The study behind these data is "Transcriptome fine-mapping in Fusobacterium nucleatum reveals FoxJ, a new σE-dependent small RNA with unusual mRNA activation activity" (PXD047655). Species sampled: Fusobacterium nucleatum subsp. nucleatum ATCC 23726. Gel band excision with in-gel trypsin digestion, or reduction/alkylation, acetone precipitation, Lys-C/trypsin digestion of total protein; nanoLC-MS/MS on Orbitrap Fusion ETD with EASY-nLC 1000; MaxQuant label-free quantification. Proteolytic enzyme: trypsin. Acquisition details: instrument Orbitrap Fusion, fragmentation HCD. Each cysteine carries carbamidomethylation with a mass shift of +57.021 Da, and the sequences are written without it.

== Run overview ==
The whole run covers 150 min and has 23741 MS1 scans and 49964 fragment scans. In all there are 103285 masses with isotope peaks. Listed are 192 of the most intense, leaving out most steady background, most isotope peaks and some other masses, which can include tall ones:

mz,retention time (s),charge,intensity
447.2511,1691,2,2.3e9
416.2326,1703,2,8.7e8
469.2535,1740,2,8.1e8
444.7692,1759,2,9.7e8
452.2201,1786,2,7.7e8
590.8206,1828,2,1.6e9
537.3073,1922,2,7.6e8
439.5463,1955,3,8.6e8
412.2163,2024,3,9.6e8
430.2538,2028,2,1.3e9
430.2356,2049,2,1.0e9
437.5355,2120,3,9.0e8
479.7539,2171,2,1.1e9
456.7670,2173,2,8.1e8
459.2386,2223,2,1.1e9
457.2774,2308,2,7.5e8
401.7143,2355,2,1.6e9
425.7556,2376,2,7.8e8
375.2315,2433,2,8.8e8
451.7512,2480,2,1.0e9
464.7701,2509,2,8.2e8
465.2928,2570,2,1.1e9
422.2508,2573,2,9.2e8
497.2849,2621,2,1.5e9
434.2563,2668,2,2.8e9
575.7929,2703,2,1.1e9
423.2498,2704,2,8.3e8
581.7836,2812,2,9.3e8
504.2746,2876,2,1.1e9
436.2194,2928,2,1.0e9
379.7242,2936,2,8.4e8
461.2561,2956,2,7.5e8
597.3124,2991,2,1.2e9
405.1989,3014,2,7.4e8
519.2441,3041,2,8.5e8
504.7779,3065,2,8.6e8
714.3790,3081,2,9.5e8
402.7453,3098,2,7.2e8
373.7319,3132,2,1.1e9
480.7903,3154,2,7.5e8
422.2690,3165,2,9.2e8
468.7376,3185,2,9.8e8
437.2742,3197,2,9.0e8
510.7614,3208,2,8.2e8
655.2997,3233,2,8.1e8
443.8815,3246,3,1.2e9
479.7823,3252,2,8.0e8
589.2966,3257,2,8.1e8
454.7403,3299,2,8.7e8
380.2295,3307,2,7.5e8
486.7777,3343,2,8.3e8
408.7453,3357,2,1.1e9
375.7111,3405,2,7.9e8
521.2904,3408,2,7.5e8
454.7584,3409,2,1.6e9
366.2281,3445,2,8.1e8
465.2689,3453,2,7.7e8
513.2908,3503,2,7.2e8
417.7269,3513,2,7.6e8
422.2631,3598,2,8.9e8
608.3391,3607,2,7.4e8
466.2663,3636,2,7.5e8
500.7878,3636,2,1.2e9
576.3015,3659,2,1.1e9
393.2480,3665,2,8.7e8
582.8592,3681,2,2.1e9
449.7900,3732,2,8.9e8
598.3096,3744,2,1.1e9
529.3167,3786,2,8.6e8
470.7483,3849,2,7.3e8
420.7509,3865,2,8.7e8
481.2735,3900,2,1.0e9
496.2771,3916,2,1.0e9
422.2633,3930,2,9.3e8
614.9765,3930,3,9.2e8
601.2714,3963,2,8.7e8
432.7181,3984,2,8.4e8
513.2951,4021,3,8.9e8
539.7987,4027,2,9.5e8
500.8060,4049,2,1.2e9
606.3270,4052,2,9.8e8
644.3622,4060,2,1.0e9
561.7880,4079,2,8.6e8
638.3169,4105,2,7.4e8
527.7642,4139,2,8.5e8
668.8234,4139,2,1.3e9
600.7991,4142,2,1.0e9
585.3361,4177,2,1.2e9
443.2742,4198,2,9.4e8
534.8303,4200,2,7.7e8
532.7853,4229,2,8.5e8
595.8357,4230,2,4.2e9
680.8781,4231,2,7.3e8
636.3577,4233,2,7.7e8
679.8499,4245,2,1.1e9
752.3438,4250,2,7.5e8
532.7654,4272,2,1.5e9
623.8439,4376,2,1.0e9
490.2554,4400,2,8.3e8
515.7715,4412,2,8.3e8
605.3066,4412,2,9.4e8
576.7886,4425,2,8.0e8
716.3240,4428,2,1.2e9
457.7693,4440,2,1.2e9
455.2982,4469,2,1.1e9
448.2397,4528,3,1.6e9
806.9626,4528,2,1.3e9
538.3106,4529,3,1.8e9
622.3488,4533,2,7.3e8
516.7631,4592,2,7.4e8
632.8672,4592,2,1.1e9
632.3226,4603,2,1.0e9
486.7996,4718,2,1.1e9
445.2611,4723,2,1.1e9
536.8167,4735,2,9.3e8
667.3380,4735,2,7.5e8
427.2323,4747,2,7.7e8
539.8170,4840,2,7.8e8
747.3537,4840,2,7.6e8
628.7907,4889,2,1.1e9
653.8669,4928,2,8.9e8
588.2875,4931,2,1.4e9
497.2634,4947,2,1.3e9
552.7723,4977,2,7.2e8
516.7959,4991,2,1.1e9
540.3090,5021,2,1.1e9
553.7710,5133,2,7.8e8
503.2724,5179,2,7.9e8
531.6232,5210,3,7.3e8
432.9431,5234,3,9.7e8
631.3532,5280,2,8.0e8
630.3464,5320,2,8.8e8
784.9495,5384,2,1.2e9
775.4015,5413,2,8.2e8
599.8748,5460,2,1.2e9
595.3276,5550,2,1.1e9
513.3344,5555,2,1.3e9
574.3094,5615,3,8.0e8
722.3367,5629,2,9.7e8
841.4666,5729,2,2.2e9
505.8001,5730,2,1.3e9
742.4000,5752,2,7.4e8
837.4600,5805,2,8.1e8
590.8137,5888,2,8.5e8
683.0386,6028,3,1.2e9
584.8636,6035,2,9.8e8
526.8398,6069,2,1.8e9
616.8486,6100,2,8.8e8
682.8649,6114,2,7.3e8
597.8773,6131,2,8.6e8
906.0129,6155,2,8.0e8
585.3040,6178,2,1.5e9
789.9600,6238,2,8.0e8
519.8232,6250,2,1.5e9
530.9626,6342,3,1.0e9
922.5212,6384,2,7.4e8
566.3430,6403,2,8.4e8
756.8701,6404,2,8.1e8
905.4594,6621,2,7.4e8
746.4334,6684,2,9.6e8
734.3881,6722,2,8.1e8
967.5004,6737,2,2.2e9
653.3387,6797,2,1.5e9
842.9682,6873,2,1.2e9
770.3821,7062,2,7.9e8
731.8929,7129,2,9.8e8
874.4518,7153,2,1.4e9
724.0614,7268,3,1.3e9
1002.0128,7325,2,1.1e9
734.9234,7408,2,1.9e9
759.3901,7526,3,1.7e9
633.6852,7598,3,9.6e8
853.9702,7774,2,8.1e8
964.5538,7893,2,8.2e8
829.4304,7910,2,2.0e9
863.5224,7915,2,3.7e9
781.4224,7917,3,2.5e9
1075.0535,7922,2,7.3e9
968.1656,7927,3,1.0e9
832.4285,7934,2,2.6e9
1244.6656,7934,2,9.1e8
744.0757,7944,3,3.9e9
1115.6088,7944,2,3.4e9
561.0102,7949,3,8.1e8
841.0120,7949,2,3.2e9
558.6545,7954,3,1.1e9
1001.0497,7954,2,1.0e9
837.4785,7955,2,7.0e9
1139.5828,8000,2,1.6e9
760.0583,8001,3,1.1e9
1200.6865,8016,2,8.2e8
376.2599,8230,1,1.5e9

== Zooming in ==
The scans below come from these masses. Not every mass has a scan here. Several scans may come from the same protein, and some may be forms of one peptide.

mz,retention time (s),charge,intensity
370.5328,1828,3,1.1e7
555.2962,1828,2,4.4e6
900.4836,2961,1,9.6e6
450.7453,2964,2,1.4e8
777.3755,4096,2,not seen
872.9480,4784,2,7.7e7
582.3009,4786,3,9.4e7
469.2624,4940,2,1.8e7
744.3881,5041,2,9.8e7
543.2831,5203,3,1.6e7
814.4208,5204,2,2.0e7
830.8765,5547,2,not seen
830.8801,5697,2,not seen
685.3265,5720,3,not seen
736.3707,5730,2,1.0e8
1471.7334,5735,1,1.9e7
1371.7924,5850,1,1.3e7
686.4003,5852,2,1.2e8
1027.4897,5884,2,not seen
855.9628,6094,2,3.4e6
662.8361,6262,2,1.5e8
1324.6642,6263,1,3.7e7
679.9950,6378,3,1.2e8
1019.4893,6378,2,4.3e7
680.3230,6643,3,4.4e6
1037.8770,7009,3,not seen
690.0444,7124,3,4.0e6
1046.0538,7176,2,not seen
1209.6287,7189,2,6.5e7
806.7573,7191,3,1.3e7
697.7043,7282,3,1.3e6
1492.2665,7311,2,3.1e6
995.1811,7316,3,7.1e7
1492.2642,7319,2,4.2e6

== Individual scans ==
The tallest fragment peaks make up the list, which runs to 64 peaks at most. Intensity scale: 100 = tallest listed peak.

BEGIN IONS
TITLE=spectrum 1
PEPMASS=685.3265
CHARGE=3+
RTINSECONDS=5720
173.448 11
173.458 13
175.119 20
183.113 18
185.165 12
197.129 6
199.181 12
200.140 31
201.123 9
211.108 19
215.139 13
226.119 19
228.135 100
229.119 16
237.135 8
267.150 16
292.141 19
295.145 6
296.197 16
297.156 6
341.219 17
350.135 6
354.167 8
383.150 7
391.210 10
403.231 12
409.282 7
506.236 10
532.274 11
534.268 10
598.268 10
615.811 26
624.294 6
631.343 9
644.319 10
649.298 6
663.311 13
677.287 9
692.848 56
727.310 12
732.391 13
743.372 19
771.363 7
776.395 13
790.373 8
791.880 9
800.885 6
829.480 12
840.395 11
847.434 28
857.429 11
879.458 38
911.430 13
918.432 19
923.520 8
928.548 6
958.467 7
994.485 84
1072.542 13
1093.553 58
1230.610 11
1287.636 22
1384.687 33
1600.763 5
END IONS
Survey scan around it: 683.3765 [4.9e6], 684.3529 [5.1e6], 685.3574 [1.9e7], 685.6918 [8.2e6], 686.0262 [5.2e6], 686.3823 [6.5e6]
Assignment: FFMNHLQPQALEFM[+15.9949]ER 90%
Annotated peaks: y7-CH4SO at 847.434 | y1 at 175.119 | b7 at 918.432 | a2 at 267.150 | y5-CH4SO at 663.311 | y6-CH4SO at 776.395 | y7 at 911.430 | y9-CH4SO at 1072.542 | y5 at 727.310 | y6 at 840.395 | y4 at 598.268 | y4-CH4SO at 534.268 | b5 at 677.287 | b6 at 790.373 | b2 at 295.145 | y10-NH3++ at 624.294 | a5 at 649.298

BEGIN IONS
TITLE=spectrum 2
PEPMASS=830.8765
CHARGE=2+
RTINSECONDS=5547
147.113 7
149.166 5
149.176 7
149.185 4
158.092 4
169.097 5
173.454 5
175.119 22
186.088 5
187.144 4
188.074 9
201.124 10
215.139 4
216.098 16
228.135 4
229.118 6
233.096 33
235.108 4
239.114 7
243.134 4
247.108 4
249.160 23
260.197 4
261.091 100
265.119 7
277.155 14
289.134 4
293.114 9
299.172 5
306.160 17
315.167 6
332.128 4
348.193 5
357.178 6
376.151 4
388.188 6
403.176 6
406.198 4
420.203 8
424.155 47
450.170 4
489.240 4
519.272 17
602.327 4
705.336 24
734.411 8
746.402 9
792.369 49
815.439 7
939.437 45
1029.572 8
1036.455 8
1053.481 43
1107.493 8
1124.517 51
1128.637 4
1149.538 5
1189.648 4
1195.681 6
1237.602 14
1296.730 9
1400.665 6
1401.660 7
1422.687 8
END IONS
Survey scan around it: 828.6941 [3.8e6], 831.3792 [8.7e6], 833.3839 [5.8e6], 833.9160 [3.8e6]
Assignment: MEYLANFSGEVNMR 99%
Annotated peaks: b2 at 261.091 | y10 at 1124.517 | y7 at 792.369 | b3 at 424.155 | y8 at 939.437 | y9 at 1053.481 | a2 at 233.096 | y6 at 705.336 | YL-CO internal at 249.160 | y1 at 175.119 | y2 at 306.160 | y4 at 519.272 | YL internal at 277.155 | y11 at 1237.602 | EV-CO internal at 201.124 | EY internal at 293.114 | y10-NH3 at 1107.493 | y3 at 420.203 | y9-NH3 at 1036.455 | y12 isotope at 1401.660 | EY-CO internal at 265.119 | y12 at 1400.665 | y3-NH3 at 403.176 | EV internal at 229.118 | EYL-H2O internal at 388.188 | AN internal at 186.088 | YLA internal at 348.193 | LAN internal at 299.172 | EYL internal at 406.198 | y1-NH3 at 158.092 | FS internal at 235.108 | y2-NH3 at 289.134
Probably co-isolated: SQVYSTAVDNQPAVTINVLQGER, 3+, precursor 830.43. Ions: b2 at 216.098 | b3 at 315.167 | y4 at 489.240 | y5 at 602.327 | y7 at 815.439 | y9 at 1029.572 | y10 at 1128.637 | y12 at 1296.730

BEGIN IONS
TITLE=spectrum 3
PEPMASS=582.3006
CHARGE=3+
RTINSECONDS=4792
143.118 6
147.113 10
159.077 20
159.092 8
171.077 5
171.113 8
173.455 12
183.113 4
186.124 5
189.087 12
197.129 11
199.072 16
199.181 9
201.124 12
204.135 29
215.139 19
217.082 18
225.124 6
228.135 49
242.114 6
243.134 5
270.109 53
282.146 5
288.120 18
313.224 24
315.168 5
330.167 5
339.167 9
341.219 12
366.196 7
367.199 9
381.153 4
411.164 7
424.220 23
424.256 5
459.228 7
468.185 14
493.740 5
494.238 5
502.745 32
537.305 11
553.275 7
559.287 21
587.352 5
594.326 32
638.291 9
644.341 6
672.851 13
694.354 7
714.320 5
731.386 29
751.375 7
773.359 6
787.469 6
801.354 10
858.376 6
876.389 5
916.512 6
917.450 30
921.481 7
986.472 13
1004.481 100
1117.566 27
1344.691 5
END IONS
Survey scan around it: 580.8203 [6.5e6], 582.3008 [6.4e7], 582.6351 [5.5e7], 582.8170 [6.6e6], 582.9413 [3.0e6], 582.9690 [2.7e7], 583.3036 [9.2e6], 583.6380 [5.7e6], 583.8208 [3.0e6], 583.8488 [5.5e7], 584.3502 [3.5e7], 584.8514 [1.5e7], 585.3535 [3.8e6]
Assignment: ASELGGLISGEHGIGYGK 99%
Annotated peaks: y10 at 1004.481 | b3-H2O at 270.109 | LGG internal at 228.135 | y6 at 594.326 | y10++ at 502.745 | y9 at 917.450 | y2 at 204.135 | y7 at 731.386 | y11 at 1117.566 | y4 at 424.220 | y11++ at 559.287 | b2 at 159.077 | EL-CO internal at 215.139 | b3 at 288.120 | SE internal at 217.082 | SE-H2O internal at 199.072 | y14++ at 672.851 | y10-H2O at 986.472 | LGGL internal at 341.219 | SE-CO internal at 189.087 | IS internal at 201.124 | y5 at 537.305 | y1 at 147.113 | y3 at 367.199 | LG internal at 171.113 | y7++ at 366.196 | SGEH internal at 411.164 | y9++ at 459.228 | LG-CO internal at 143.118 | EL-H2O internal at 225.124 | y13++ at 644.341 | y10-H2O++ isotope at 494.238 | y2-H2O at 186.124 | EL internal at 243.134 | y14 at 1344.691 | SEL internal at 330.167 | y10-H2O++ at 493.740 | IS-H2O internal at 183.113 | GEHG internal at 381.153

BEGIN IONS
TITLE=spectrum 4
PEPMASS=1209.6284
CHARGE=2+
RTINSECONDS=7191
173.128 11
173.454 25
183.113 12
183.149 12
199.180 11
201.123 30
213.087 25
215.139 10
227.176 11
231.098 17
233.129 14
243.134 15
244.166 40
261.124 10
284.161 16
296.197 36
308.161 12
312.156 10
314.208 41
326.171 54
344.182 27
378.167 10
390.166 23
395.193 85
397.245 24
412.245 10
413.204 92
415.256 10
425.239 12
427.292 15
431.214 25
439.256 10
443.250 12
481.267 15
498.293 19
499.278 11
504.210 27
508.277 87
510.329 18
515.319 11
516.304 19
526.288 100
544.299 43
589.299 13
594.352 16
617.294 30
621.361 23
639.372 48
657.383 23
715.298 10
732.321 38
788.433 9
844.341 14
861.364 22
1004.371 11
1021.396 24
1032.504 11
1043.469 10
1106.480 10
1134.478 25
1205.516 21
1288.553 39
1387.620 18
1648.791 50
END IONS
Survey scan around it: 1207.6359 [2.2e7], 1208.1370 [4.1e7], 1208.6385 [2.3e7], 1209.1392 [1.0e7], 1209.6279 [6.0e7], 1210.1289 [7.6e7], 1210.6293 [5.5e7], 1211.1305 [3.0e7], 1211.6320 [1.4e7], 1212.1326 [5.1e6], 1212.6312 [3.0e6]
Assignment: ETISLIIPYENLDECIATVPK 99%
Annotated peaks: b5-H2O at 526.288 | b4-H2O at 413.204 | b3-H2O at 326.171 | y14 at 1648.791 | b6-H2O at 639.372 | b5 at 544.299 | ISL internal at 314.208 | y2 at 244.166 | PYENLD internal at 732.321 | ISL-H2O internal at 296.197 | PYENL internal at 617.294 | PYEN internal at 504.210 | b3 at 344.182 | b4 at 431.214 | b2-H2O at 213.087 | PYE internal at 390.166 | b6 at 657.383 | a5 at 516.304 | y5-NH3 at 498.293 | b2 at 231.098 | ISLI internal at 427.292 | y5 at 515.319 | y9 at 1032.504 | TISL internal at 415.256 | y7 at 788.433

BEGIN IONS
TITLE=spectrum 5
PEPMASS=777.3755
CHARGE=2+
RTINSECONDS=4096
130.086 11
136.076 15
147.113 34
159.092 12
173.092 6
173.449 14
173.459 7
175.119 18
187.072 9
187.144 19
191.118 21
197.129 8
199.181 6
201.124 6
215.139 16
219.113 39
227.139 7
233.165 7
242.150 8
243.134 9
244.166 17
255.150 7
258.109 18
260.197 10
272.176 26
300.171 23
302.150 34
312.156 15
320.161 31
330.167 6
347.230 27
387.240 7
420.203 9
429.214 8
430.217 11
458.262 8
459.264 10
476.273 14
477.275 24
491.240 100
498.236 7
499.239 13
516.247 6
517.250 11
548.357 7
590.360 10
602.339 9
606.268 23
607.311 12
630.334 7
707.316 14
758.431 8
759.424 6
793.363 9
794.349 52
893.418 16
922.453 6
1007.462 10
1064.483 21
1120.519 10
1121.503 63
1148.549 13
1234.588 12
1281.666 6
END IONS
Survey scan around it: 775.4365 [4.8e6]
Assignment: FATLGGNVSTN[+0.9840]AGGMR 99%
Annotated peaks: y5 at 491.240 | y12 at 1121.503 | y8 at 794.349 | b2 at 219.113 | b3-H2O at 302.150 | b3 at 320.161 | y6 at 606.268 | y11 at 1064.483 | a2 at 191.118 | TL-CO internal at 187.144 | y1 at 175.119 | y9 at 893.418 | TL internal at 215.139 | y7 at 707.316 | y13 at 1234.588 | y10 at 1007.462 | y4 at 420.203 | N[+0.9840]A internal at 187.072 | TL-H2O internal at 197.129 | AT internal at 173.092

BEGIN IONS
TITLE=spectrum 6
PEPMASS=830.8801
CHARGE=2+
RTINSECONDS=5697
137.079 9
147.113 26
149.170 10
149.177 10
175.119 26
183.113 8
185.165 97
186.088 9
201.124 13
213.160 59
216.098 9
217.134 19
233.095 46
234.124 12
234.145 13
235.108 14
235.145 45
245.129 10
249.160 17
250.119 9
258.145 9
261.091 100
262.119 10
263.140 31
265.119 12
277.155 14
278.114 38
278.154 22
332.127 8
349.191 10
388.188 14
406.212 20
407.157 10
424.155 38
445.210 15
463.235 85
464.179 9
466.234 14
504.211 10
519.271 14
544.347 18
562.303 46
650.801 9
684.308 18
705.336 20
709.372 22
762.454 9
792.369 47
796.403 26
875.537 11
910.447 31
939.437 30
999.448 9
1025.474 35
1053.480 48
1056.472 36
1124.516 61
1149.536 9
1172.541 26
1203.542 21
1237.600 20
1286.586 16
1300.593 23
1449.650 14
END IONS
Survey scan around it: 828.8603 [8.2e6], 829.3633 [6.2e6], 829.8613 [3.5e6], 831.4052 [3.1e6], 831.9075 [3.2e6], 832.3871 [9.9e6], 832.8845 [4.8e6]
Same precursor as scan 2, but 3 min later. The peaks in common include that scan's y1, y4, y6, y7, y8, y9, y10 and y11.
Assignment: MEYLANFSGEVNMR 99%
Annotated peaks: b2 at 261.091 | y10 at 1124.516 | y9 at 1053.480 | y7 at 792.369 | a2 at 233.095 | b3 at 424.155 | y8 at 939.437 | y1 at 175.119 | y11 at 1237.600 | y6 at 705.336 | y4 at 519.271
Probably co-isolated: IVYNFDNSFVGGAMK, 2+, precursor 831.40. Ions: y1 at 147.113 | b2 at 213.160 | y2 at 278.154 | y3 at 349.191 | y4 at 406.212 | y5 at 463.235 | y6 at 562.303 | y7 at 709.372 | y8 at 796.403 | y9 at 910.447 | y10 at 1025.474 | y11 at 1172.541 | y12 at 1286.586 | y13 at 1449.650

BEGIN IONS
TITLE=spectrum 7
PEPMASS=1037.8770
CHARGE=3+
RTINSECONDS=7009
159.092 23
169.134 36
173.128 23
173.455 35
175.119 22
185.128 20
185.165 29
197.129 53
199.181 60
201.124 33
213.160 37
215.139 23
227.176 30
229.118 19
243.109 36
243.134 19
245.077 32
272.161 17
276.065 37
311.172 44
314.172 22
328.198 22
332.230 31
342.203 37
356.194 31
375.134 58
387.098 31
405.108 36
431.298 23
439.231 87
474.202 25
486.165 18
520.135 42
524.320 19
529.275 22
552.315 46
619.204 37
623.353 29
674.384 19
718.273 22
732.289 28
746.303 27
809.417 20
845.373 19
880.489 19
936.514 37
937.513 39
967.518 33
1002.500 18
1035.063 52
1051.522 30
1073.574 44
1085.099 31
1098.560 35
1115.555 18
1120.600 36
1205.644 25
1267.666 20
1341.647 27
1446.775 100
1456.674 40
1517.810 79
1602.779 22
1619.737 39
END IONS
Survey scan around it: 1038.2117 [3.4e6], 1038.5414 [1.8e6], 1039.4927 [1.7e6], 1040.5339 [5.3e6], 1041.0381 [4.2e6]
Assignment: LLDECDVVVPVNQIAPYLHYVNEVGKK 90%
Annotated peaks: y12 at 1446.775 | PVNQ internal at 439.231 | y13 at 1517.810 | a2 at 199.181 | CDV internal at 375.134 | y18++ at 1035.063 | PVNQI internal at 552.315 | PVN internal at 311.172 | y9 at 1073.574 | DECD internal at 520.135 | y8 isotope at 937.513 | b3 at 342.203 | y8 at 936.514 | DEC internal at 405.108 | NQI internal at 356.194 | DEC-H2O internal at 387.098 | y3 at 332.230 | b2 at 227.176 | PVNQIA internal at 623.353 | b6 at 746.303 | CDVV internal at 474.202 | y4 at 431.298 | DVV internal at 314.172 | b7 at 845.373 | y6 at 674.384 | y5-NH3++ at 272.161

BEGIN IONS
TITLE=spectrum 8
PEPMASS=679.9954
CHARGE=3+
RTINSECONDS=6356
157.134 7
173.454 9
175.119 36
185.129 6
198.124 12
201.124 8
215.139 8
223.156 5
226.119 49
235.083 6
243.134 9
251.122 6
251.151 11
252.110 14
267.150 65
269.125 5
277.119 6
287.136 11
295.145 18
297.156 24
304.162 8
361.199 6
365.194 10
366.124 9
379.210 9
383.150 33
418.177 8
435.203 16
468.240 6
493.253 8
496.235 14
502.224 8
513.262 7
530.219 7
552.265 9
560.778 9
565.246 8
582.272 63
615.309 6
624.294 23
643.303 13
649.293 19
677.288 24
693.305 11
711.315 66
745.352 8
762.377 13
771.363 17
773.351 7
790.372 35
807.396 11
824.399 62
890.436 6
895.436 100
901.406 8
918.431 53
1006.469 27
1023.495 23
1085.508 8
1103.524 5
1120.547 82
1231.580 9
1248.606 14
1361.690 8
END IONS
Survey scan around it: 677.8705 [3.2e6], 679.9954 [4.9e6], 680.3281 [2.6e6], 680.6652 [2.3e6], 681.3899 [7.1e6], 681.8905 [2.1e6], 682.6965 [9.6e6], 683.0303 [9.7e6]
Against scan 1, the neutral mass is about 15.99 Da lighter. Recurring here: that scan's b2, b5, b6, b7 and y1. Shifted by that mass: that scan's y4 to 582.272, y5 to 711.315, y6 to 824.399, y7 to 895.436.
Assignment: FFMNHLQPQALEFMER 99%
Annotated peaks: y7 at 895.436 | y9 at 1120.547 | y5 at 711.315 | a2 at 267.150 | y4 at 582.272 | y6 at 824.399 | b7 at 918.431 | QP internal at 226.119 | y1 at 175.119 | b6 at 790.372 | MNH internal at 383.150 | y8-NH3 at 1006.469 | PQA internal at 297.156 | b5 at 677.288 | y8 at 1023.495 | a5 at 649.293 | b2 at 295.145 | y3 at 435.203 | y10 at 1248.606 | NH internal at 252.110 | MNHL internal at 496.235 | a6 at 762.377 | QP-CO internal at 198.124 | y5-H2O at 693.305 | HL internal at 251.151 | y2-NH3 at 287.136 | NHL internal at 365.194 | LE internal at 243.134 | y10-NH3 at 1231.580 | y9-NH3++ at 552.265 | y9++ at 560.778 | HLQ internal at 379.210 | b7-NH3 at 901.406 | y2 at 304.162 | NHLQ internal at 493.253 | y4-NH3 at 565.246 | y11 at 1361.690 | y3-NH3 at 418.177 | LE-CO internal at 215.139 | FMNH internal at 530.219 | b6-NH3 at 773.351 | AL-CO internal at 157.134 | EF internal at 277.119 | AL internal at 185.129 | a7 at 890.436 | y9-NH3 at 1103.524 | HL-CO internal at 223.156

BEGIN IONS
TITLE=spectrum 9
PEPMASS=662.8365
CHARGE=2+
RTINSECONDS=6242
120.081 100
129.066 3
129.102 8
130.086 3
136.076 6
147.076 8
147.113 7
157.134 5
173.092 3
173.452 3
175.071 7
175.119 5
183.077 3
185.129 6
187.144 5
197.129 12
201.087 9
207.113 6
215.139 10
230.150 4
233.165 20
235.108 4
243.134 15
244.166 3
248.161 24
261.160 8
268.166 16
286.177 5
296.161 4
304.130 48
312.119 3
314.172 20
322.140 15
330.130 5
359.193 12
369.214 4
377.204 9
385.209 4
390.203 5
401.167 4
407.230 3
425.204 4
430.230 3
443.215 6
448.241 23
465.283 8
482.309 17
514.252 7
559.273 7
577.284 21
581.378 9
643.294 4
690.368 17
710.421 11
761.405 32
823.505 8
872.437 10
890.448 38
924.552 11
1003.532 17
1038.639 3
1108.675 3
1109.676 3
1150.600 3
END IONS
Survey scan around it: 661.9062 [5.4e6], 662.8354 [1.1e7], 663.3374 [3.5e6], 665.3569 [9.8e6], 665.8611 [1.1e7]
Assignment: SSFLEAIEAETK 99%
Annotated peaks: imm F at 120.081 | b3-H2O at 304.130 | y8 at 890.448 | y7 at 761.405 | y2 at 248.161 | y4 at 448.241 | y5 at 577.284 | LEA internal at 314.172 | FL-CO internal at 233.165 | y6 at 690.368 | y9 at 1003.532 | b3 at 322.140 | LE internal at 243.134 | y3-H2O at 359.193 | y8-H2O at 872.437 | EA internal at 201.087 | y3 at 377.204 | FL internal at 261.160 | y1-H2O at 129.102 | a2 at 147.076 | y1 at 147.113 | b2 at 175.071 | y5-H2O at 559.273 | EAIE internal at 443.215 | SF-CO internal at 207.113 | AI internal at 185.129 | EAE internal at 330.130 | AI-CO internal at 157.134 | FLE internal at 390.203 | y2-H2O at 230.150 | LEA-H2O internal at 296.161 | SF internal at 235.108 | AIEA internal at 385.209 | EAE-H2O internal at 312.119 | y4-H2O at 430.230 | EA-H2O internal at 183.077 | y10 at 1150.600 | y1-NH3 at 130.086 | EA-CO internal at 173.092
Probably co-isolated: LTALTIEVPPLR, 2+, precursor 661.91. Ions: y1 at 175.119 | b2 at 215.139 | b3 at 286.177 | y4 at 482.309 | y5 at 581.378 | y6 at 710.421 | y7 at 823.505 | y8 at 924.552 | y10 at 1108.675

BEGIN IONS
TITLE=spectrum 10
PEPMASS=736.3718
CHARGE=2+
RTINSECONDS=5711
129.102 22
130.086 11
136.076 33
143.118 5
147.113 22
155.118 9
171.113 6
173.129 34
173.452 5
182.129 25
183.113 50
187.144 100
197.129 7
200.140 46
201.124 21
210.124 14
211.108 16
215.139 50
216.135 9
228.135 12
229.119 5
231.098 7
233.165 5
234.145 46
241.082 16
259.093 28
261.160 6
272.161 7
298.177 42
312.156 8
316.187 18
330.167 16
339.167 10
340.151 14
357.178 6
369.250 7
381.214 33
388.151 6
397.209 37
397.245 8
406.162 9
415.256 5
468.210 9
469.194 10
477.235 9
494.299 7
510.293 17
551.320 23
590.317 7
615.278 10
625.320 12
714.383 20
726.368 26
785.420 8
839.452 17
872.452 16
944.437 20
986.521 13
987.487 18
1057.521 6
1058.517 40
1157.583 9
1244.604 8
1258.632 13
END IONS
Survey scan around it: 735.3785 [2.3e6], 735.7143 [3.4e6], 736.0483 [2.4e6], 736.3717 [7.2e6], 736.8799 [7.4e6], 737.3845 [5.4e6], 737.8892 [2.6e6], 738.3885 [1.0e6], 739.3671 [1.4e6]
Assignment: QVEEFLTDIYSK 99%
Annotated peaks: LT-CO internal at 187.144 | LT internal at 215.139 | y2 at 234.145 | a2 at 200.140 | y3 at 397.209 | imm Y at 136.076 | EE internal at 259.093 | y6 at 726.368 | y1 at 147.113 | y1-H2O at 129.102 | VE-CO internal at 201.124 | b8-H2O at 944.437 | y4 at 510.293 | y7 at 839.452 | EE-H2O internal at 241.082 | b2-NH3 at 211.108 | LTD internal at 330.167 | b3-NH3 at 340.151 | b2-H2O at 210.124 | y8 at 986.521 | y5 at 625.320 | b2 at 228.135 | y1-NH3 at 130.086 | b3-H2O at 339.167 | b4-NH3 at 469.194 | b5-H2O at 615.278 | FLTD internal at 477.235 | y2-H2O at 216.135 | EEF internal at 406.162 | b4-H2O at 468.210 | y10 at 1244.604 | LTD-H2O internal at 312.156 | LT-H2O internal at 197.129 | EE-CO internal at 231.098 | FL internal at 261.160 | EEF-H2O internal at 388.151 | b9-H2O at 1057.521 | b3 at 357.178 | FL-CO internal at 233.165 | VE internal at 229.119

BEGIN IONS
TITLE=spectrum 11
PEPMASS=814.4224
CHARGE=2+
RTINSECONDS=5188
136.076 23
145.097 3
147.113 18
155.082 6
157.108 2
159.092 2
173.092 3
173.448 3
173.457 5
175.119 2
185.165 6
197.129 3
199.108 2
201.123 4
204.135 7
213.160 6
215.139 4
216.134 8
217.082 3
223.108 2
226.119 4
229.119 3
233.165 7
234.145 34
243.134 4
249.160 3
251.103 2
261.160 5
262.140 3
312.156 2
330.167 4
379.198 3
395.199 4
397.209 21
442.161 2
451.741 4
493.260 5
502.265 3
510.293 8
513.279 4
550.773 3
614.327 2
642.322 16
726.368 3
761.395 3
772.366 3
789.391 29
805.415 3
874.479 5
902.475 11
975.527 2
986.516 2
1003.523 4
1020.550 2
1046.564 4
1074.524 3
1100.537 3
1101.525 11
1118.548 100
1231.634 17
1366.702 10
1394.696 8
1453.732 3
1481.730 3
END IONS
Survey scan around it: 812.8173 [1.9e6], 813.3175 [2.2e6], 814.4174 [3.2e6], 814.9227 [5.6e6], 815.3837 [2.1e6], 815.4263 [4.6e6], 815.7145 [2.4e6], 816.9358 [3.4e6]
Compared with scan 10, the neutral mass is about 156.10 Da heavier. Shared peaks include that scan's y1, y2, y3, y4, y6 and y8. Shifted by that mass: scan 10's b3 to 513.279 (b4 here).
Assignment: RQVEEFLTDIYSK 99%
Annotated peaks: b9 at 1118.548 | y2 at 234.145 | b6 at 789.391 | imm Y at 136.076 | y3 at 397.209 | y1 at 147.113 | b10 at 1231.634 | b5 at 642.322 | b7 at 902.475 | b9-NH3 at 1101.525 | a11 at 1366.702 | b11 at 1394.696 | y4 at 510.293 | y2-H2O at 216.134 | FL-CO internal at 233.165 | a7 at 874.479 | FL internal at 261.160 | b4 at 513.279 | b8 at 1003.523 | LT internal at 215.139 | b7++ at 451.741 | LTD internal at 330.167 | VE-CO internal at 201.123 | b6++ at 395.199 | b8++ at 502.265 | TD internal at 217.082 | VE internal at 229.119 | LT-H2O internal at 197.129 | y6 at 726.368 | y3-H2O at 379.198 | b12 at 1481.730 | b9-H2O++ at 550.773 | parent-H2O++ at 805.415 | b6-NH3 at 772.366 | y12-H2O at 1453.732 | a6 at 761.395 | b9-H2O at 1100.537 | a5 at 614.327 | y8 at 986.516 | LTD-H2O internal at 312.156 | YS-CO internal at 223.108 | a8 at 975.527 | YS internal at 251.103

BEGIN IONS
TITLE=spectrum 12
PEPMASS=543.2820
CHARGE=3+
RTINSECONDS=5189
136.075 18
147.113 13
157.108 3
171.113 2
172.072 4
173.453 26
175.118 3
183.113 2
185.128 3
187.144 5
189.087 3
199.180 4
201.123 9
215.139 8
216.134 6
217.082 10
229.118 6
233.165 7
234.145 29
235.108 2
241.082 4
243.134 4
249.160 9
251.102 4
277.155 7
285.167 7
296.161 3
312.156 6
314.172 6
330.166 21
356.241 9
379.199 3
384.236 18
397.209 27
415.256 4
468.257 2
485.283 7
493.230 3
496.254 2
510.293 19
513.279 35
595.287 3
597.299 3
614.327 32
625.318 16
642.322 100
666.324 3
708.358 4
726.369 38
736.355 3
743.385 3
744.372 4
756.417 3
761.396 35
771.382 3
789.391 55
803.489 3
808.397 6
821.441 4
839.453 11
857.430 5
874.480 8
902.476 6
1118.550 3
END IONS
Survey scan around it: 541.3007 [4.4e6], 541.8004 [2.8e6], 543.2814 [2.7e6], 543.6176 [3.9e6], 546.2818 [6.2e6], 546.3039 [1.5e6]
Same neutral mass as scan 11, at another charge and at about the same time. Shared peaks include scan 11's b6, b7, b9, y1, y2, y3, y4 and y6.
Assignment: RQVEEFLTDIYSK 99%
Annotated peaks: b5 at 642.322 | b6 at 789.391 | y6 at 726.369 | b4 at 513.279 | a6 at 761.396 | a5 at 614.327 | y2 at 234.145 | y3 at 397.209 | LTD internal at 330.166 | y4 at 510.293 | b3 at 384.236 | imm Y at 136.075 | y5 at 625.318 | y1 at 147.113 | y7 at 839.453 | TD internal at 217.082 | a3 at 356.241 | VE-CO internal at 201.123 | IY-CO internal at 249.160 | a7 at 874.480 | LT internal at 215.139 | a4 at 485.283 | b2 at 285.167 | IY internal at 277.155 | y2-H2O at 216.134 | b7 at 902.476 | VE internal at 229.118 | LTD-H2O internal at 312.156 | LT-CO internal at 187.144 | y7-H2O at 821.441 | YS internal at 251.102 | y6-H2O at 708.358 | y3-H2O at 379.199 | TD-CO internal at 189.087 | b9 at 1118.550 | TDIY internal at 493.230 | b6-H2O at 771.382 | b4-NH3 at 496.254

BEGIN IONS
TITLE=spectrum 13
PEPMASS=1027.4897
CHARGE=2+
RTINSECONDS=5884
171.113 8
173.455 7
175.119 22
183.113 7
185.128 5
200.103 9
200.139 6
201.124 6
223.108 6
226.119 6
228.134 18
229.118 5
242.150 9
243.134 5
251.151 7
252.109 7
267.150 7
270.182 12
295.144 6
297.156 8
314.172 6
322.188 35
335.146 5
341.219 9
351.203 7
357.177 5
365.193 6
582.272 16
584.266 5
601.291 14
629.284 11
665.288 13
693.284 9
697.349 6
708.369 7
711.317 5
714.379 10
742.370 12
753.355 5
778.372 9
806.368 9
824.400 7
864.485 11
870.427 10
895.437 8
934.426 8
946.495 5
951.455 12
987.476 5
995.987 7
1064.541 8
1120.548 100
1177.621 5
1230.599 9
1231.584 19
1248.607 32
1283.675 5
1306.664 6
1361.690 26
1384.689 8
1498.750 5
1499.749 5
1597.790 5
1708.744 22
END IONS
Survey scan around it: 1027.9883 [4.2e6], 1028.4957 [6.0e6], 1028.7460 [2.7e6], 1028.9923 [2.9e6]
Against scan 8, the neutral mass is about 16.00 Da heavier. Recurring here: scan 8's y1, y4, y5, y6, y7, y9, y10 and y11. Moved by the same mass: that scan's b5 to 693.284, b6 to 806.368, b7 to 934.426.
Assignment: FFM[+15.9949]NHLQPQALEFMER 99%
Annotated peaks: y9 at 1120.548 | y10 at 1248.607 | y11 at 1361.690 | y1 at 175.119 | y10-NH3 at 1231.584 | y4 at 582.272 | a5 at 665.288 | b6-CH4SO at 742.370 | b5-CH4SO at 629.284 | b7-CH4SO at 870.427 | b5 at 693.284 | LQ internal at 242.150 | a6 at 778.372 | b6 at 806.368 | QA internal at 200.103 | y10-H2O at 1230.599 | b7 at 934.426 | PQA internal at 297.156 | y7 at 895.437 | NH internal at 252.109 | a2 at 267.150 | y6 at 824.400 | HL internal at 251.151 | QP internal at 226.119 | b2 at 295.144 | NHL internal at 365.193 | ALE internal at 314.172 | LE internal at 243.134 | y5 at 711.317 | AL internal at 185.128 | y12 isotope at 1499.749 | y12 at 1498.750

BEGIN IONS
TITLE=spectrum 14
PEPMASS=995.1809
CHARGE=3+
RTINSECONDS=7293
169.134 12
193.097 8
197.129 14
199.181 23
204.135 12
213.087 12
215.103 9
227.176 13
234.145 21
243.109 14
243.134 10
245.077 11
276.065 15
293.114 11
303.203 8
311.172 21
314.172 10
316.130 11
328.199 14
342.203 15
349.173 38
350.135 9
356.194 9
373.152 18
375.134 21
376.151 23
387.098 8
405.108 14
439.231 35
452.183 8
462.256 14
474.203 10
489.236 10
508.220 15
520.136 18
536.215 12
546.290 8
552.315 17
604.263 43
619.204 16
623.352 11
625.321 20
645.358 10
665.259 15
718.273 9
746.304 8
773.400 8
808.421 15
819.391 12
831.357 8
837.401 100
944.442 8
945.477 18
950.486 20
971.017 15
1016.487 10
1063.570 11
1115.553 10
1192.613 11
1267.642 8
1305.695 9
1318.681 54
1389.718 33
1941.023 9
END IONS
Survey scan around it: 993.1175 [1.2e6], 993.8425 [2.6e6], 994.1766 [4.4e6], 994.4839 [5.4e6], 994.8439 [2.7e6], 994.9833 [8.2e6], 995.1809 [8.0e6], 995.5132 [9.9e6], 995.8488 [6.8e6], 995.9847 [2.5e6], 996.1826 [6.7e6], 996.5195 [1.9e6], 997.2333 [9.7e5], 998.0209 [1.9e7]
Compared with scan 7, the neutral mass is about 128.09 Da lighter. The peaks in common include that scan's b2, b3 and b6. Moved by the same mass: that scan's y4 to 303.203 (y3 here), y6 to 546.290 (y5 here), y8 to 808.421 (y7 here), y9 to 945.477 (y8 here), y12 to 1318.681 (y11 here).
Assignment: LLDECDVVVPVNQIAPYLHYVNEVGK 99%
Annotated peaks: y11 at 1318.681 | PVNQ internal at 439.231 | y12 at 1389.718 | a2 at 199.181 | CDV internal at 375.134 | PVN internal at 311.172 | DECD internal at 520.136 | y8 at 945.477 | PVNQI internal at 552.315 | b3 at 342.203 | y7 at 808.421 | y17++ at 971.017 | DEC internal at 405.108 | b2 at 227.176 | y2 at 204.135 | PVNQIA internal at 623.352 | y6 at 645.358 | CDVV internal at 474.203 | DVV internal at 314.172 | NQI internal at 356.194 | y17 at 1941.023 | y5 at 546.290 | b22-H2O++ at 1267.642 | b6 at 746.304 | b8 at 944.442 | PYLHYV internal at 773.400 | DEC-H2O internal at 387.098 | y3 at 303.203

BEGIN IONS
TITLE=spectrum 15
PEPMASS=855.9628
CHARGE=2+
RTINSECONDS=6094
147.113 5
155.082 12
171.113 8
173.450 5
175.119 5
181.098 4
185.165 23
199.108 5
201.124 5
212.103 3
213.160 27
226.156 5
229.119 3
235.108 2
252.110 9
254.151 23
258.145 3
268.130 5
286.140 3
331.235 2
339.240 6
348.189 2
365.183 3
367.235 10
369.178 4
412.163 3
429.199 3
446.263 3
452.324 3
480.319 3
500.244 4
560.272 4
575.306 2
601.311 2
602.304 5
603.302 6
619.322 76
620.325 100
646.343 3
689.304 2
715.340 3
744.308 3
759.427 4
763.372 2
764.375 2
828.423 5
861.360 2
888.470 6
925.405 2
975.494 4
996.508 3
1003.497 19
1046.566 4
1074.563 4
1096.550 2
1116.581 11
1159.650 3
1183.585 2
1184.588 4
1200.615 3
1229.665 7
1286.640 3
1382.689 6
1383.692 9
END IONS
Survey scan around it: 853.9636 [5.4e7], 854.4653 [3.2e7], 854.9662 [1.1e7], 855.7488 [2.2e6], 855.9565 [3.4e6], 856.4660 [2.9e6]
Assignment: VEPGVLLN[+0.9840]ELAEDALK 85%
Annotated peaks: y9 at 1003.497 | y10 at 1116.581 | y11 at 1229.665 | y8 at 888.470 | a2 at 201.124 | y1 at 147.113 | y7 at 759.427 | b2 at 229.119 | y4 at 446.263 | y6 at 646.343 | b4-H2O at 365.183 | y3 at 331.235 | y5 at 575.306

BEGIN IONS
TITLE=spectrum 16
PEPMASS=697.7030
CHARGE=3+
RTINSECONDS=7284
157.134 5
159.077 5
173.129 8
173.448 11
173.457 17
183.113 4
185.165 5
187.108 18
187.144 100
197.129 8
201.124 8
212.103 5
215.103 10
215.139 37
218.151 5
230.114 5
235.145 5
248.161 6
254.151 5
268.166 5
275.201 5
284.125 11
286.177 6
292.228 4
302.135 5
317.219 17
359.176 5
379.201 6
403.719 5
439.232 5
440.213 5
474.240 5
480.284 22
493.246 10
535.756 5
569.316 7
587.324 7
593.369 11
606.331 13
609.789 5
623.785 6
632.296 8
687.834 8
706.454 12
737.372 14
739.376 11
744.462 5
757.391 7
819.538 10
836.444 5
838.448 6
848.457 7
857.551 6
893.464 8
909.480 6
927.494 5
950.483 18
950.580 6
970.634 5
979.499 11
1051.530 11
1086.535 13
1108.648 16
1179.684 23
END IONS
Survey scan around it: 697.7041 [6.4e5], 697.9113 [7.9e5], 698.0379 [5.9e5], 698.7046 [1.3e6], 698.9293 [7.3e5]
Assignment: GAGTGLTGAAVAITGGVMLNMTK 98%
Annotated peaks: y9 at 950.483 | y6 at 737.372 | y5 at 606.331 | y10 at 1051.530 | b10-H2O at 739.376 | y4 at 493.246 | y8 at 893.464 | b10 at 757.391 | b12-H2O at 909.480 | y3 at 379.201 | y2 at 248.161 | b11-H2O at 838.448 | b12 at 927.494 | b6-H2O at 439.232 | y7 at 836.444
Probably co-isolated: TLAGTMLLIYGIK, 2+, precursor 697.41. Ions: b2 at 215.139 | b3 at 286.177 | y3 at 317.219 | y4 at 480.284 | y5 at 593.369 | y6 at 706.454 | y7 at 819.538 | y8 at 950.580 | y10 at 1108.648 | y11 at 1179.684

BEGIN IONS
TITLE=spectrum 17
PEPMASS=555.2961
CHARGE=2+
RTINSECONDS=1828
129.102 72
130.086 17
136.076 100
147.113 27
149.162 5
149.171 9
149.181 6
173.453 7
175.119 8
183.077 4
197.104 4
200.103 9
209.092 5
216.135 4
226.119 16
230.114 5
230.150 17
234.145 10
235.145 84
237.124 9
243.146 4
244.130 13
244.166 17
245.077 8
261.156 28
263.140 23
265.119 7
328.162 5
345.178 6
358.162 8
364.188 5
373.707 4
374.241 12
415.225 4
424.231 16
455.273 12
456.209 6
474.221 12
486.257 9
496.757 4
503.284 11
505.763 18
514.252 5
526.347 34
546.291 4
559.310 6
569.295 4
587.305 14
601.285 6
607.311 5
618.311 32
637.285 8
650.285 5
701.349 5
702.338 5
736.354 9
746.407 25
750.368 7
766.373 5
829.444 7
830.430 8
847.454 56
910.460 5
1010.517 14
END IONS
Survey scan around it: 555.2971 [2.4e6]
Assignment: VYTKDEINK 99%
Annotated peaks: imm Y at 136.076 | a2 at 235.145 | y1-H2O at 129.102 | y7 at 847.454 | y5 at 618.311 | y2 at 261.156 | y1 at 147.113 | y6 at 746.407 | b2 at 263.140 | y8++ at 505.763 | y1-NH3 at 130.086 | TK internal at 230.150 | y7++ at 424.231 | y8 at 1010.517 | y2-NH3 at 244.130 | TKDE internal at 474.221 | y3 at 374.241 | y4 at 503.284 | b6 at 736.354 | YT-CO internal at 237.124 | y4-NH3 at 486.257 | DEI internal at 358.162 | DE internal at 245.077 | y7-NH3 at 830.430 | YT internal at 265.119 | y7-H2O at 829.444 | TKD internal at 345.178 | y5-NH3 at 601.285 | b3 at 364.188 | b5 at 607.311 | y7-H2O++ at 415.225 | y6++ at 373.707 | y8-H2O++ at 496.757 | parent-H2O++ at 546.291 | y2-H2O at 243.146

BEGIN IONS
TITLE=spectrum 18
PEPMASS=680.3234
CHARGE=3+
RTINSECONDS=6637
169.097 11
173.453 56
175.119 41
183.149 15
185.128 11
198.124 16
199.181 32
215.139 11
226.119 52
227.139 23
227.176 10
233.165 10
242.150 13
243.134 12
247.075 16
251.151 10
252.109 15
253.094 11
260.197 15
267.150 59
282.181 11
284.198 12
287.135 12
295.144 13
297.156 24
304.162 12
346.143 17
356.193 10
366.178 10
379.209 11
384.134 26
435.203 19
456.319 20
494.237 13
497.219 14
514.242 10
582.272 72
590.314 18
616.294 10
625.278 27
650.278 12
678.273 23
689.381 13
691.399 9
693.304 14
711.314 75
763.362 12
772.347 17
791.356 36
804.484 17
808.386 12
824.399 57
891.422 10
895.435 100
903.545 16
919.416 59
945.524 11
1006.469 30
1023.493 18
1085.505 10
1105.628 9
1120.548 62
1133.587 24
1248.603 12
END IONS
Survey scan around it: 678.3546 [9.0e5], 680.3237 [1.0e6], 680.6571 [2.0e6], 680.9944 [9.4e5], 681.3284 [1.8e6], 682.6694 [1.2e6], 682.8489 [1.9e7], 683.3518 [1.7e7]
Against scan 8, the neutral mass is about 0.98 Da heavier. The peaks in common include scan 8's y3, y4, y5, y6, y7, y8, y9 and y10. Shifted by that mass: scan 8's b5 to 678.273, b6 to 791.356, b7 to 919.416.
Assignment: FFMN[+0.9840]HLQPQALEFMER 95%
Annotated peaks: y7 at 895.435 | y5 at 711.314 | y4 at 582.272 | y9 at 1120.548 | b7 at 919.416 | a2 at 267.150 | y6 at 824.399 | QP internal at 226.119 | y1 at 175.119 | b6 at 791.356 | y8-NH3 at 1006.469 | MN[+0.9840]H internal at 384.134 | PQA internal at 297.156 | b5 at 678.273 | y3 at 435.203 | y8 at 1023.493 | QP-CO internal at 198.124 | MN[+0.9840] internal at 247.075 | MN[+0.9840]HL internal at 497.219 | y5-H2O at 693.304 | LQ internal at 242.150 | b2 at 295.144 | N[+0.9840]HLQ internal at 494.237 | y2 at 304.162 | a5 at 650.278 | y10 at 1248.603 | y2-NH3 at 287.135 | a6 at 763.362 | LE internal at 243.134 | N[+0.9840]H internal at 253.094 | LE-CO internal at 215.139 | AL internal at 185.128 | HLQ internal at 379.209 | y10-NH3++ at 616.294 | a7 at 891.422 | HL internal at 251.151 | N[+0.9840]HL internal at 366.178

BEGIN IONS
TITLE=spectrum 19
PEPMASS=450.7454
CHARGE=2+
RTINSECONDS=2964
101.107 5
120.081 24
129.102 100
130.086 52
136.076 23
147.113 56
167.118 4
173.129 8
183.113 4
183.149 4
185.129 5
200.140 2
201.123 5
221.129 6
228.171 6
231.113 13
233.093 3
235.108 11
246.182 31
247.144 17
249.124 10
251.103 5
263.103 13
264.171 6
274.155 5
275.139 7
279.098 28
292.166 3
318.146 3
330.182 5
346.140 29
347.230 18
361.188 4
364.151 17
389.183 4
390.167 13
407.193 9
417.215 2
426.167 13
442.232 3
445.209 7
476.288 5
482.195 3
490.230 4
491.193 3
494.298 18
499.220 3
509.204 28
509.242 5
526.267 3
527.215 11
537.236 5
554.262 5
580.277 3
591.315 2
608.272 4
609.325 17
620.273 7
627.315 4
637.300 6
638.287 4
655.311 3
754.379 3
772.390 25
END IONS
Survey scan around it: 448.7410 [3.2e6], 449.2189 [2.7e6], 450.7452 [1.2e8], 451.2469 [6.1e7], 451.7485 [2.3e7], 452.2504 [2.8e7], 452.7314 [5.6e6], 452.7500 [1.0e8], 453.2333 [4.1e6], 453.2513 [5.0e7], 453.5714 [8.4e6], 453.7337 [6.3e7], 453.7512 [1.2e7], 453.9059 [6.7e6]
Assignment: KYDFTVK 99%
Annotated peaks: y1-H2O at 129.102 | y1 at 147.113 | y1-NH3 at 130.086 | y2 at 246.182 | DFT-H2O internal at 346.140 | YD internal at 279.098 | y6 at 772.390 | imm F at 120.081 | imm Y at 136.076 | y3 at 347.230 | y4 at 494.298 | DFT internal at 364.151 | y5 at 609.325 | YDF internal at 426.167 | b3-NH3 at 390.167 | DF internal at 263.103 | FT-H2O internal at 231.113 | DF-CO internal at 235.108 | YDFT internal at 527.215 | FT internal at 249.124 | b3 at 407.193 | TV-CO internal at 173.129 | b2-NH3 at 275.139 | b5-H2O at 637.300 | FT-CO internal at 221.129 | a2 at 264.171 | y2-H2O at 228.171 | b4 at 554.262 | YD-CO internal at 251.103 | a1 at 101.107 | y4-H2O at 476.288 | b4-NH3 at 537.236 | b2-H2O at 274.155 | TV internal at 201.123 | b5-NH3 at 638.287 | b3-H2O at 389.183 | TV-H2O internal at 183.113 | a5 at 627.315 | a4 at 526.267 | parent-NH3++ at 442.232 | b2 at 292.166 | b6 at 754.379 | b5 at 655.311 | y5-H2O at 591.315

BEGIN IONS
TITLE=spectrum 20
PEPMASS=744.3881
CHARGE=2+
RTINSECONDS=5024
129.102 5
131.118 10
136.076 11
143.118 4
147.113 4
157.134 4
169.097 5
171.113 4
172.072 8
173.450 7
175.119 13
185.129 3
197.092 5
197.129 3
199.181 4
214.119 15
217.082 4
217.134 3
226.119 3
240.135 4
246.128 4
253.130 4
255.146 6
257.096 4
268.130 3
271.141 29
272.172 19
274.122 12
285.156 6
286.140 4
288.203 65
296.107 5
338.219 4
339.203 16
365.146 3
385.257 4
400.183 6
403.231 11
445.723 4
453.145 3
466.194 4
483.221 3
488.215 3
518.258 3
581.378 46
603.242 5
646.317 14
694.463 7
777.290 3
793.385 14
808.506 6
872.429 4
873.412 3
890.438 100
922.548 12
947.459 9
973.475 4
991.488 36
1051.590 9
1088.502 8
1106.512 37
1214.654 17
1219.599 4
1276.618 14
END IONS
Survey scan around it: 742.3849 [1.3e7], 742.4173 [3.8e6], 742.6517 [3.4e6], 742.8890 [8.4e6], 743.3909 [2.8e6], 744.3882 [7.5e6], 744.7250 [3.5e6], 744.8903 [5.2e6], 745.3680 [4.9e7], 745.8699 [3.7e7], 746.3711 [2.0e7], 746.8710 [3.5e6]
Assignment: LCYENNIPVIPR 99%
Annotated peaks: y5 at 581.378 | y2 at 272.172 | y10 at 1214.654 | y1 at 175.119 | b2 at 274.122 | y8 at 922.548 | imm Y at 136.076 | y9 at 1051.590 | y6 at 694.463 | y2-NH3 at 255.146 | y7 at 808.506 | y3 at 385.257 | a2 at 246.128 | CYE internal at 453.145 | b6-NH3 at 777.290
Probably co-isolated: VNGLDTPFGADDIR, 2+, precursor 745.37. Ions: b2 at 214.119 | b3 at 271.141 | y2 at 288.203 | y3 at 403.231 | y4 at 518.258 | y6 at 646.317 | y7 at 793.385 | y8 at 890.438 | y9 at 991.488 | y10 at 1106.512 | y11 at 1219.599 | y12 at 1276.618

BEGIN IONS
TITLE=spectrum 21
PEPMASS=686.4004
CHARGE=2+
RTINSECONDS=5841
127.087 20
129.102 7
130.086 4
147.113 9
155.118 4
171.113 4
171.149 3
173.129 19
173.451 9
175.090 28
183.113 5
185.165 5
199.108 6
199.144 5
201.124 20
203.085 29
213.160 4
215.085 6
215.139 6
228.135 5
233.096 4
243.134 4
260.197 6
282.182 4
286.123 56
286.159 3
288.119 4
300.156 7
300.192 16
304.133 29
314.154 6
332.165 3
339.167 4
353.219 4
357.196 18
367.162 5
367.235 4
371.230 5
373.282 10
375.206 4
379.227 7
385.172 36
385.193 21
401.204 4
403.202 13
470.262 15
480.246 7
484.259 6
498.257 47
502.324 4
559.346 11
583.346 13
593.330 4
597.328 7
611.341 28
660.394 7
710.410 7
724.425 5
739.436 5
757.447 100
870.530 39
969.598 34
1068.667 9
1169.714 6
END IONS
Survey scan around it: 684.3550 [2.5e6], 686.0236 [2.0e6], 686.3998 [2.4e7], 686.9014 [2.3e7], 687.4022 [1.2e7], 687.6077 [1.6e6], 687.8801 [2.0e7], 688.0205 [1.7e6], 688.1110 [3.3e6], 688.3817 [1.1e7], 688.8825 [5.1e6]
Assignment: AMTVVLPTGEIIK 99%
Annotated peaks: y7 at 757.447 | b3-H2O at 286.123 | PTGEI internal at 498.257 | y8 at 870.530 | PTGE internal at 385.172 | y9 at 969.598 | b3 at 304.133 | b2 at 203.085 | PTGEII internal at 611.341 | a2 at 175.090 | b4-H2O at 385.193 | TV internal at 201.124 | TV-CO internal at 173.129 | TVV internal at 300.192 | b4 at 403.202 | y5 at 559.346 | y3 at 373.282 | y1 at 147.113 | y10 at 1068.667 | y6 at 660.394 | y7++ at 379.227 | GEI internal at 300.156 | y1-H2O at 129.102 | y2 at 260.197 | b5-H2O at 484.259 | y11 at 1169.714 | MT-H2O internal at 215.085 | PT internal at 199.108 | MTV-H2O internal at 314.154 | EI-CO internal at 215.139 | VV internal at 199.144 | TV-H2O internal at 183.113 | VL-CO internal at 185.165 | y7-H2O at 739.436 | MT internal at 233.096 | TGE internal at 288.119 | y1-NH3 at 130.086 | a4 at 375.206 | PT-CO internal at 171.113 | TVV-H2O internal at 282.182 | VL internal at 213.160 | EI internal at 243.134 | TGEI internal at 401.204 | y4 at 502.324 | VV-CO internal at 171.149 | MTV internal at 332.165

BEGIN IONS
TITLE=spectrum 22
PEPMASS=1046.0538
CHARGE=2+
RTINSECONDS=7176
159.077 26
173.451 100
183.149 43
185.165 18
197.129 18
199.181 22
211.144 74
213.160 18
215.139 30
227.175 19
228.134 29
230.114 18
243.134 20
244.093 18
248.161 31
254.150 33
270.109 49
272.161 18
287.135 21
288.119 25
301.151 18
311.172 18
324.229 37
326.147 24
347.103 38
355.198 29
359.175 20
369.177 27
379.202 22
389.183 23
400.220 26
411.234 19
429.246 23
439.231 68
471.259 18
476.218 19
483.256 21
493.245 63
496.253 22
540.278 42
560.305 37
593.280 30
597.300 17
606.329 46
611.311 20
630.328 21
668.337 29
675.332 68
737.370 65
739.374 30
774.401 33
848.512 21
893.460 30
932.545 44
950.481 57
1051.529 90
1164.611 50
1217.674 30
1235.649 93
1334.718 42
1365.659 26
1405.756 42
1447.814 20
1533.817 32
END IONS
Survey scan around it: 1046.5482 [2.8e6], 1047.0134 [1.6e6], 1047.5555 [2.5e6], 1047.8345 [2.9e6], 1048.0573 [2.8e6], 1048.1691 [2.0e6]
The same neutral mass as scan 16, at another charge, but 2 min earlier. Shared peaks include that scan's y2, y3, y4, y5, y6, y8, y9 and y10.
Assignment: GAGTGLTGAAVAITGGVMLNMTK 99%
Annotated peaks: y12 at 1235.649 | y10 at 1051.529 | b6-H2O at 439.231 | y6 at 737.370 | y4 at 493.245 | y9 at 950.481 | y11 at 1164.611 | y5 at 606.329 | b7-H2O at 540.278 | y13 at 1334.718 | y14 at 1405.756 | TGL-H2O internal at 254.150 | y16 at 1533.817 | y2 at 248.161 | LT internal at 215.139 | b10-H2O at 739.374 | y8 at 893.460 | b9-H2O at 668.337 | LN internal at 228.134 | GT internal at 159.077 | b5-H2O at 326.147 | y3 at 379.202 | b4 at 287.135 | MLN internal at 359.175 | y4-NH3 at 476.218 | TGL internal at 272.161 | TGAA internal at 301.151 | LT-H2O internal at 197.129 | AGT internal at 230.114 | b8-H2O at 597.300

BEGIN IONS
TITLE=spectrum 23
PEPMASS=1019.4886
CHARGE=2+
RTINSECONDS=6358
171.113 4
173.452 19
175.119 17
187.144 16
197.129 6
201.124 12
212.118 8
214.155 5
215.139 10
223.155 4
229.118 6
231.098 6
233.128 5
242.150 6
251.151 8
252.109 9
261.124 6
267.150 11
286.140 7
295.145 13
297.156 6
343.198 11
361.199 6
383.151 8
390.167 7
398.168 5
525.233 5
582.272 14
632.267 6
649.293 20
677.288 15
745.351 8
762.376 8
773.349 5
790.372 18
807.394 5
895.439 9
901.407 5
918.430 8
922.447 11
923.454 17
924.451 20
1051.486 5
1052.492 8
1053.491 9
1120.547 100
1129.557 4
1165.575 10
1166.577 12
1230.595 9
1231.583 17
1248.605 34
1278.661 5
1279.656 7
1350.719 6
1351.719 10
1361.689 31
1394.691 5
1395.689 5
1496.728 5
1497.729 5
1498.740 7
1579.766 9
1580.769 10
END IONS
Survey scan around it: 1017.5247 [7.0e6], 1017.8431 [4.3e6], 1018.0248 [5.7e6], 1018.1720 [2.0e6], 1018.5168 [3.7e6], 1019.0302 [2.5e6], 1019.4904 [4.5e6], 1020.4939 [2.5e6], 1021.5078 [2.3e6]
Same neutral mass as scan 8, in a different charge state and at about the same time. Shared peaks include that scan's b6, b7, y1, y4, y7, y9, y10 and y11.
Assignment: FFMNHLQPQALEFMER 99%
Annotated peaks: y9 at 1120.547 | y10 at 1248.605 | y11 at 1361.689 | a5 at 649.293 | b6 at 790.372 | y1 at 175.119 | y10-NH3 at 1231.583 | b5 at 677.288 | y4 at 582.272 | b2 at 295.145 | a2 at 267.150 | NH internal at 252.109 | y10-H2O at 1230.595 | y7 at 895.439 | b7 at 918.430 | HL internal at 251.151 | a6 at 762.376 | MNH internal at 383.151 | y12 at 1498.740 | LQ internal at 242.150 | PQA internal at 297.156 | LQ-CO internal at 214.155 | b6-NH3 at 773.349 | b7-NH3 at 901.407 | HL-CO internal at 223.155

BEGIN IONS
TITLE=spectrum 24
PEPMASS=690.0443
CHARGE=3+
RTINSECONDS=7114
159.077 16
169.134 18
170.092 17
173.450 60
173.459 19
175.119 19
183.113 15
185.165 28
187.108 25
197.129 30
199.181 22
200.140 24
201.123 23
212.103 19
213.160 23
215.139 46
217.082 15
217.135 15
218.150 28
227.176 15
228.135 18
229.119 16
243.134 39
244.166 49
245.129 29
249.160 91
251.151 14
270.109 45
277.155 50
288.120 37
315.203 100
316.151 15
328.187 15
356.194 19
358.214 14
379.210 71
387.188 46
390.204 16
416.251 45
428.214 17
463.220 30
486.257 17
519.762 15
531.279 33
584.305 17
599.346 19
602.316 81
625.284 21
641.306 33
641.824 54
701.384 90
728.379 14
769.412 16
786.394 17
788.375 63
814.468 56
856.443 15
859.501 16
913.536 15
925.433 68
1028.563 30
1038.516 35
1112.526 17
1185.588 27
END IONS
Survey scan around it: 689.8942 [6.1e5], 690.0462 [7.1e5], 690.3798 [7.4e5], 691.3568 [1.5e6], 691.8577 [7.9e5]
Assignment: ASEVVLEAGALDVLVADTPAK 99%
Annotated peaks: y3 at 315.203 | y7 at 701.384 | y6 at 602.316 | y8 at 814.468 | b4 at 387.188 | y4 at 416.251 | b3-H2O at 270.109 | b3 at 288.120 | y5 at 531.279 | y10 at 1028.563 | y2 at 218.150 | y2-H2O at 200.140 | y2-NH3 at 201.123 | b6 at 599.346 | b5 at 486.257 | y6-H2O at 584.305 | b2 at 159.077 | y9 at 913.536 | EVV internal at 328.187 | b9 at 856.443 | SEV internal at 316.151 | b7 at 728.379

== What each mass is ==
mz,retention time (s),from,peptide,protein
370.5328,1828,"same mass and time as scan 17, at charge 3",VYTKDEINK,glcD
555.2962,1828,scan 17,VYTKDEINK,glcD
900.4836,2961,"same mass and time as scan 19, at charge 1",KYDFTVK,glcD
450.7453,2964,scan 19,KYDFTVK,glcD
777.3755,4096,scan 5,FATLGGNVSTN[+0.9840]AGGMR,glcD
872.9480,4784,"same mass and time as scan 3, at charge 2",ASELGGLISGEHGIGYGK,glcD
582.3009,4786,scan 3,ASELGGLISGEHGIGYGK,glcD
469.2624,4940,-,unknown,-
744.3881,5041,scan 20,LCYENNIPVIPR,glcD
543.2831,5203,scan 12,RQVEEFLTDIYSK,glcD
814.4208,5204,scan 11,RQVEEFLTDIYSK,glcD
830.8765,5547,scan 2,MEYLANFSGEVNMR,glcD
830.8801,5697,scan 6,MEYLANFSGEVNMR,glcD
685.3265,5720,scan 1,FFMNHLQPQALEFM[+15.9949]ER,glcD
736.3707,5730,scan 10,QVEEFLTDIYSK,glcD
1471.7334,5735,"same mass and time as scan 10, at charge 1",QVEEFLTDIYSK,glcD
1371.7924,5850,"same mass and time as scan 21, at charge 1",AMTVVLPTGEIIK,glcD
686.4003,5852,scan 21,AMTVVLPTGEIIK,glcD
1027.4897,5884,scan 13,FFM[+15.9949]NHLQPQALEFMER,glcD
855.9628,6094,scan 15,VEPGVLLN[+0.9840]ELAEDALK,glcD
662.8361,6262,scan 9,SSFLEAIEAETK,glcD
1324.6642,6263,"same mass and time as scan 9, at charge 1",SSFLEAIEAETK,glcD
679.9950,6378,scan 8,FFMNHLQPQALEFMER,glcD
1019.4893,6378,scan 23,FFMNHLQPQALEFMER,glcD
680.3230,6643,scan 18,FFMN[+0.9840]HLQPQALEFMER,glcD
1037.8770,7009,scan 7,LLDECDVVVPVNQIAPYLHYVNEVGKK,glcD
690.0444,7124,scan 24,ASEVVLEAGALDVLVADTPAK,glcD
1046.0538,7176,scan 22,GAGTGLTGAAVAITGGVMLNMTK,glcD
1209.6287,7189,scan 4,ETISLIIPYENLDECIATVPK,glcD
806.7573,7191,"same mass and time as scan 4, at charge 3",ETISLIIPYENLDECIATVPK,glcD
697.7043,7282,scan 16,GAGTGLTGAAVAITGGVMLNMTK,glcD
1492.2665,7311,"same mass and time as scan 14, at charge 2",LLDECDVVVPVNQIAPYLHYVNEVGK,glcD
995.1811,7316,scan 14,LLDECDVVVPVNQIAPYLHYVNEVGK,glcD
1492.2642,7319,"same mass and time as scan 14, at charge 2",LLDECDVVVPVNQIAPYLHYVNEVGK,glcD

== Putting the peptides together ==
- Scans 1, 2, 3, 4, 5, 6, 7, 8, 9, 10, 11, 12, 13, 14, 15, 16, 17, 18, 19, 20, 21, 22, 23 and 24: 17 peptides of Putative glycolate oxidase, subunit GlcD (glcD, D5REL4). These scans cover residues 25-33, 66-100, 116-131, 144-159, 172-184, 225-261, 308-328, 337-381 and 407-451 of its 475 residues.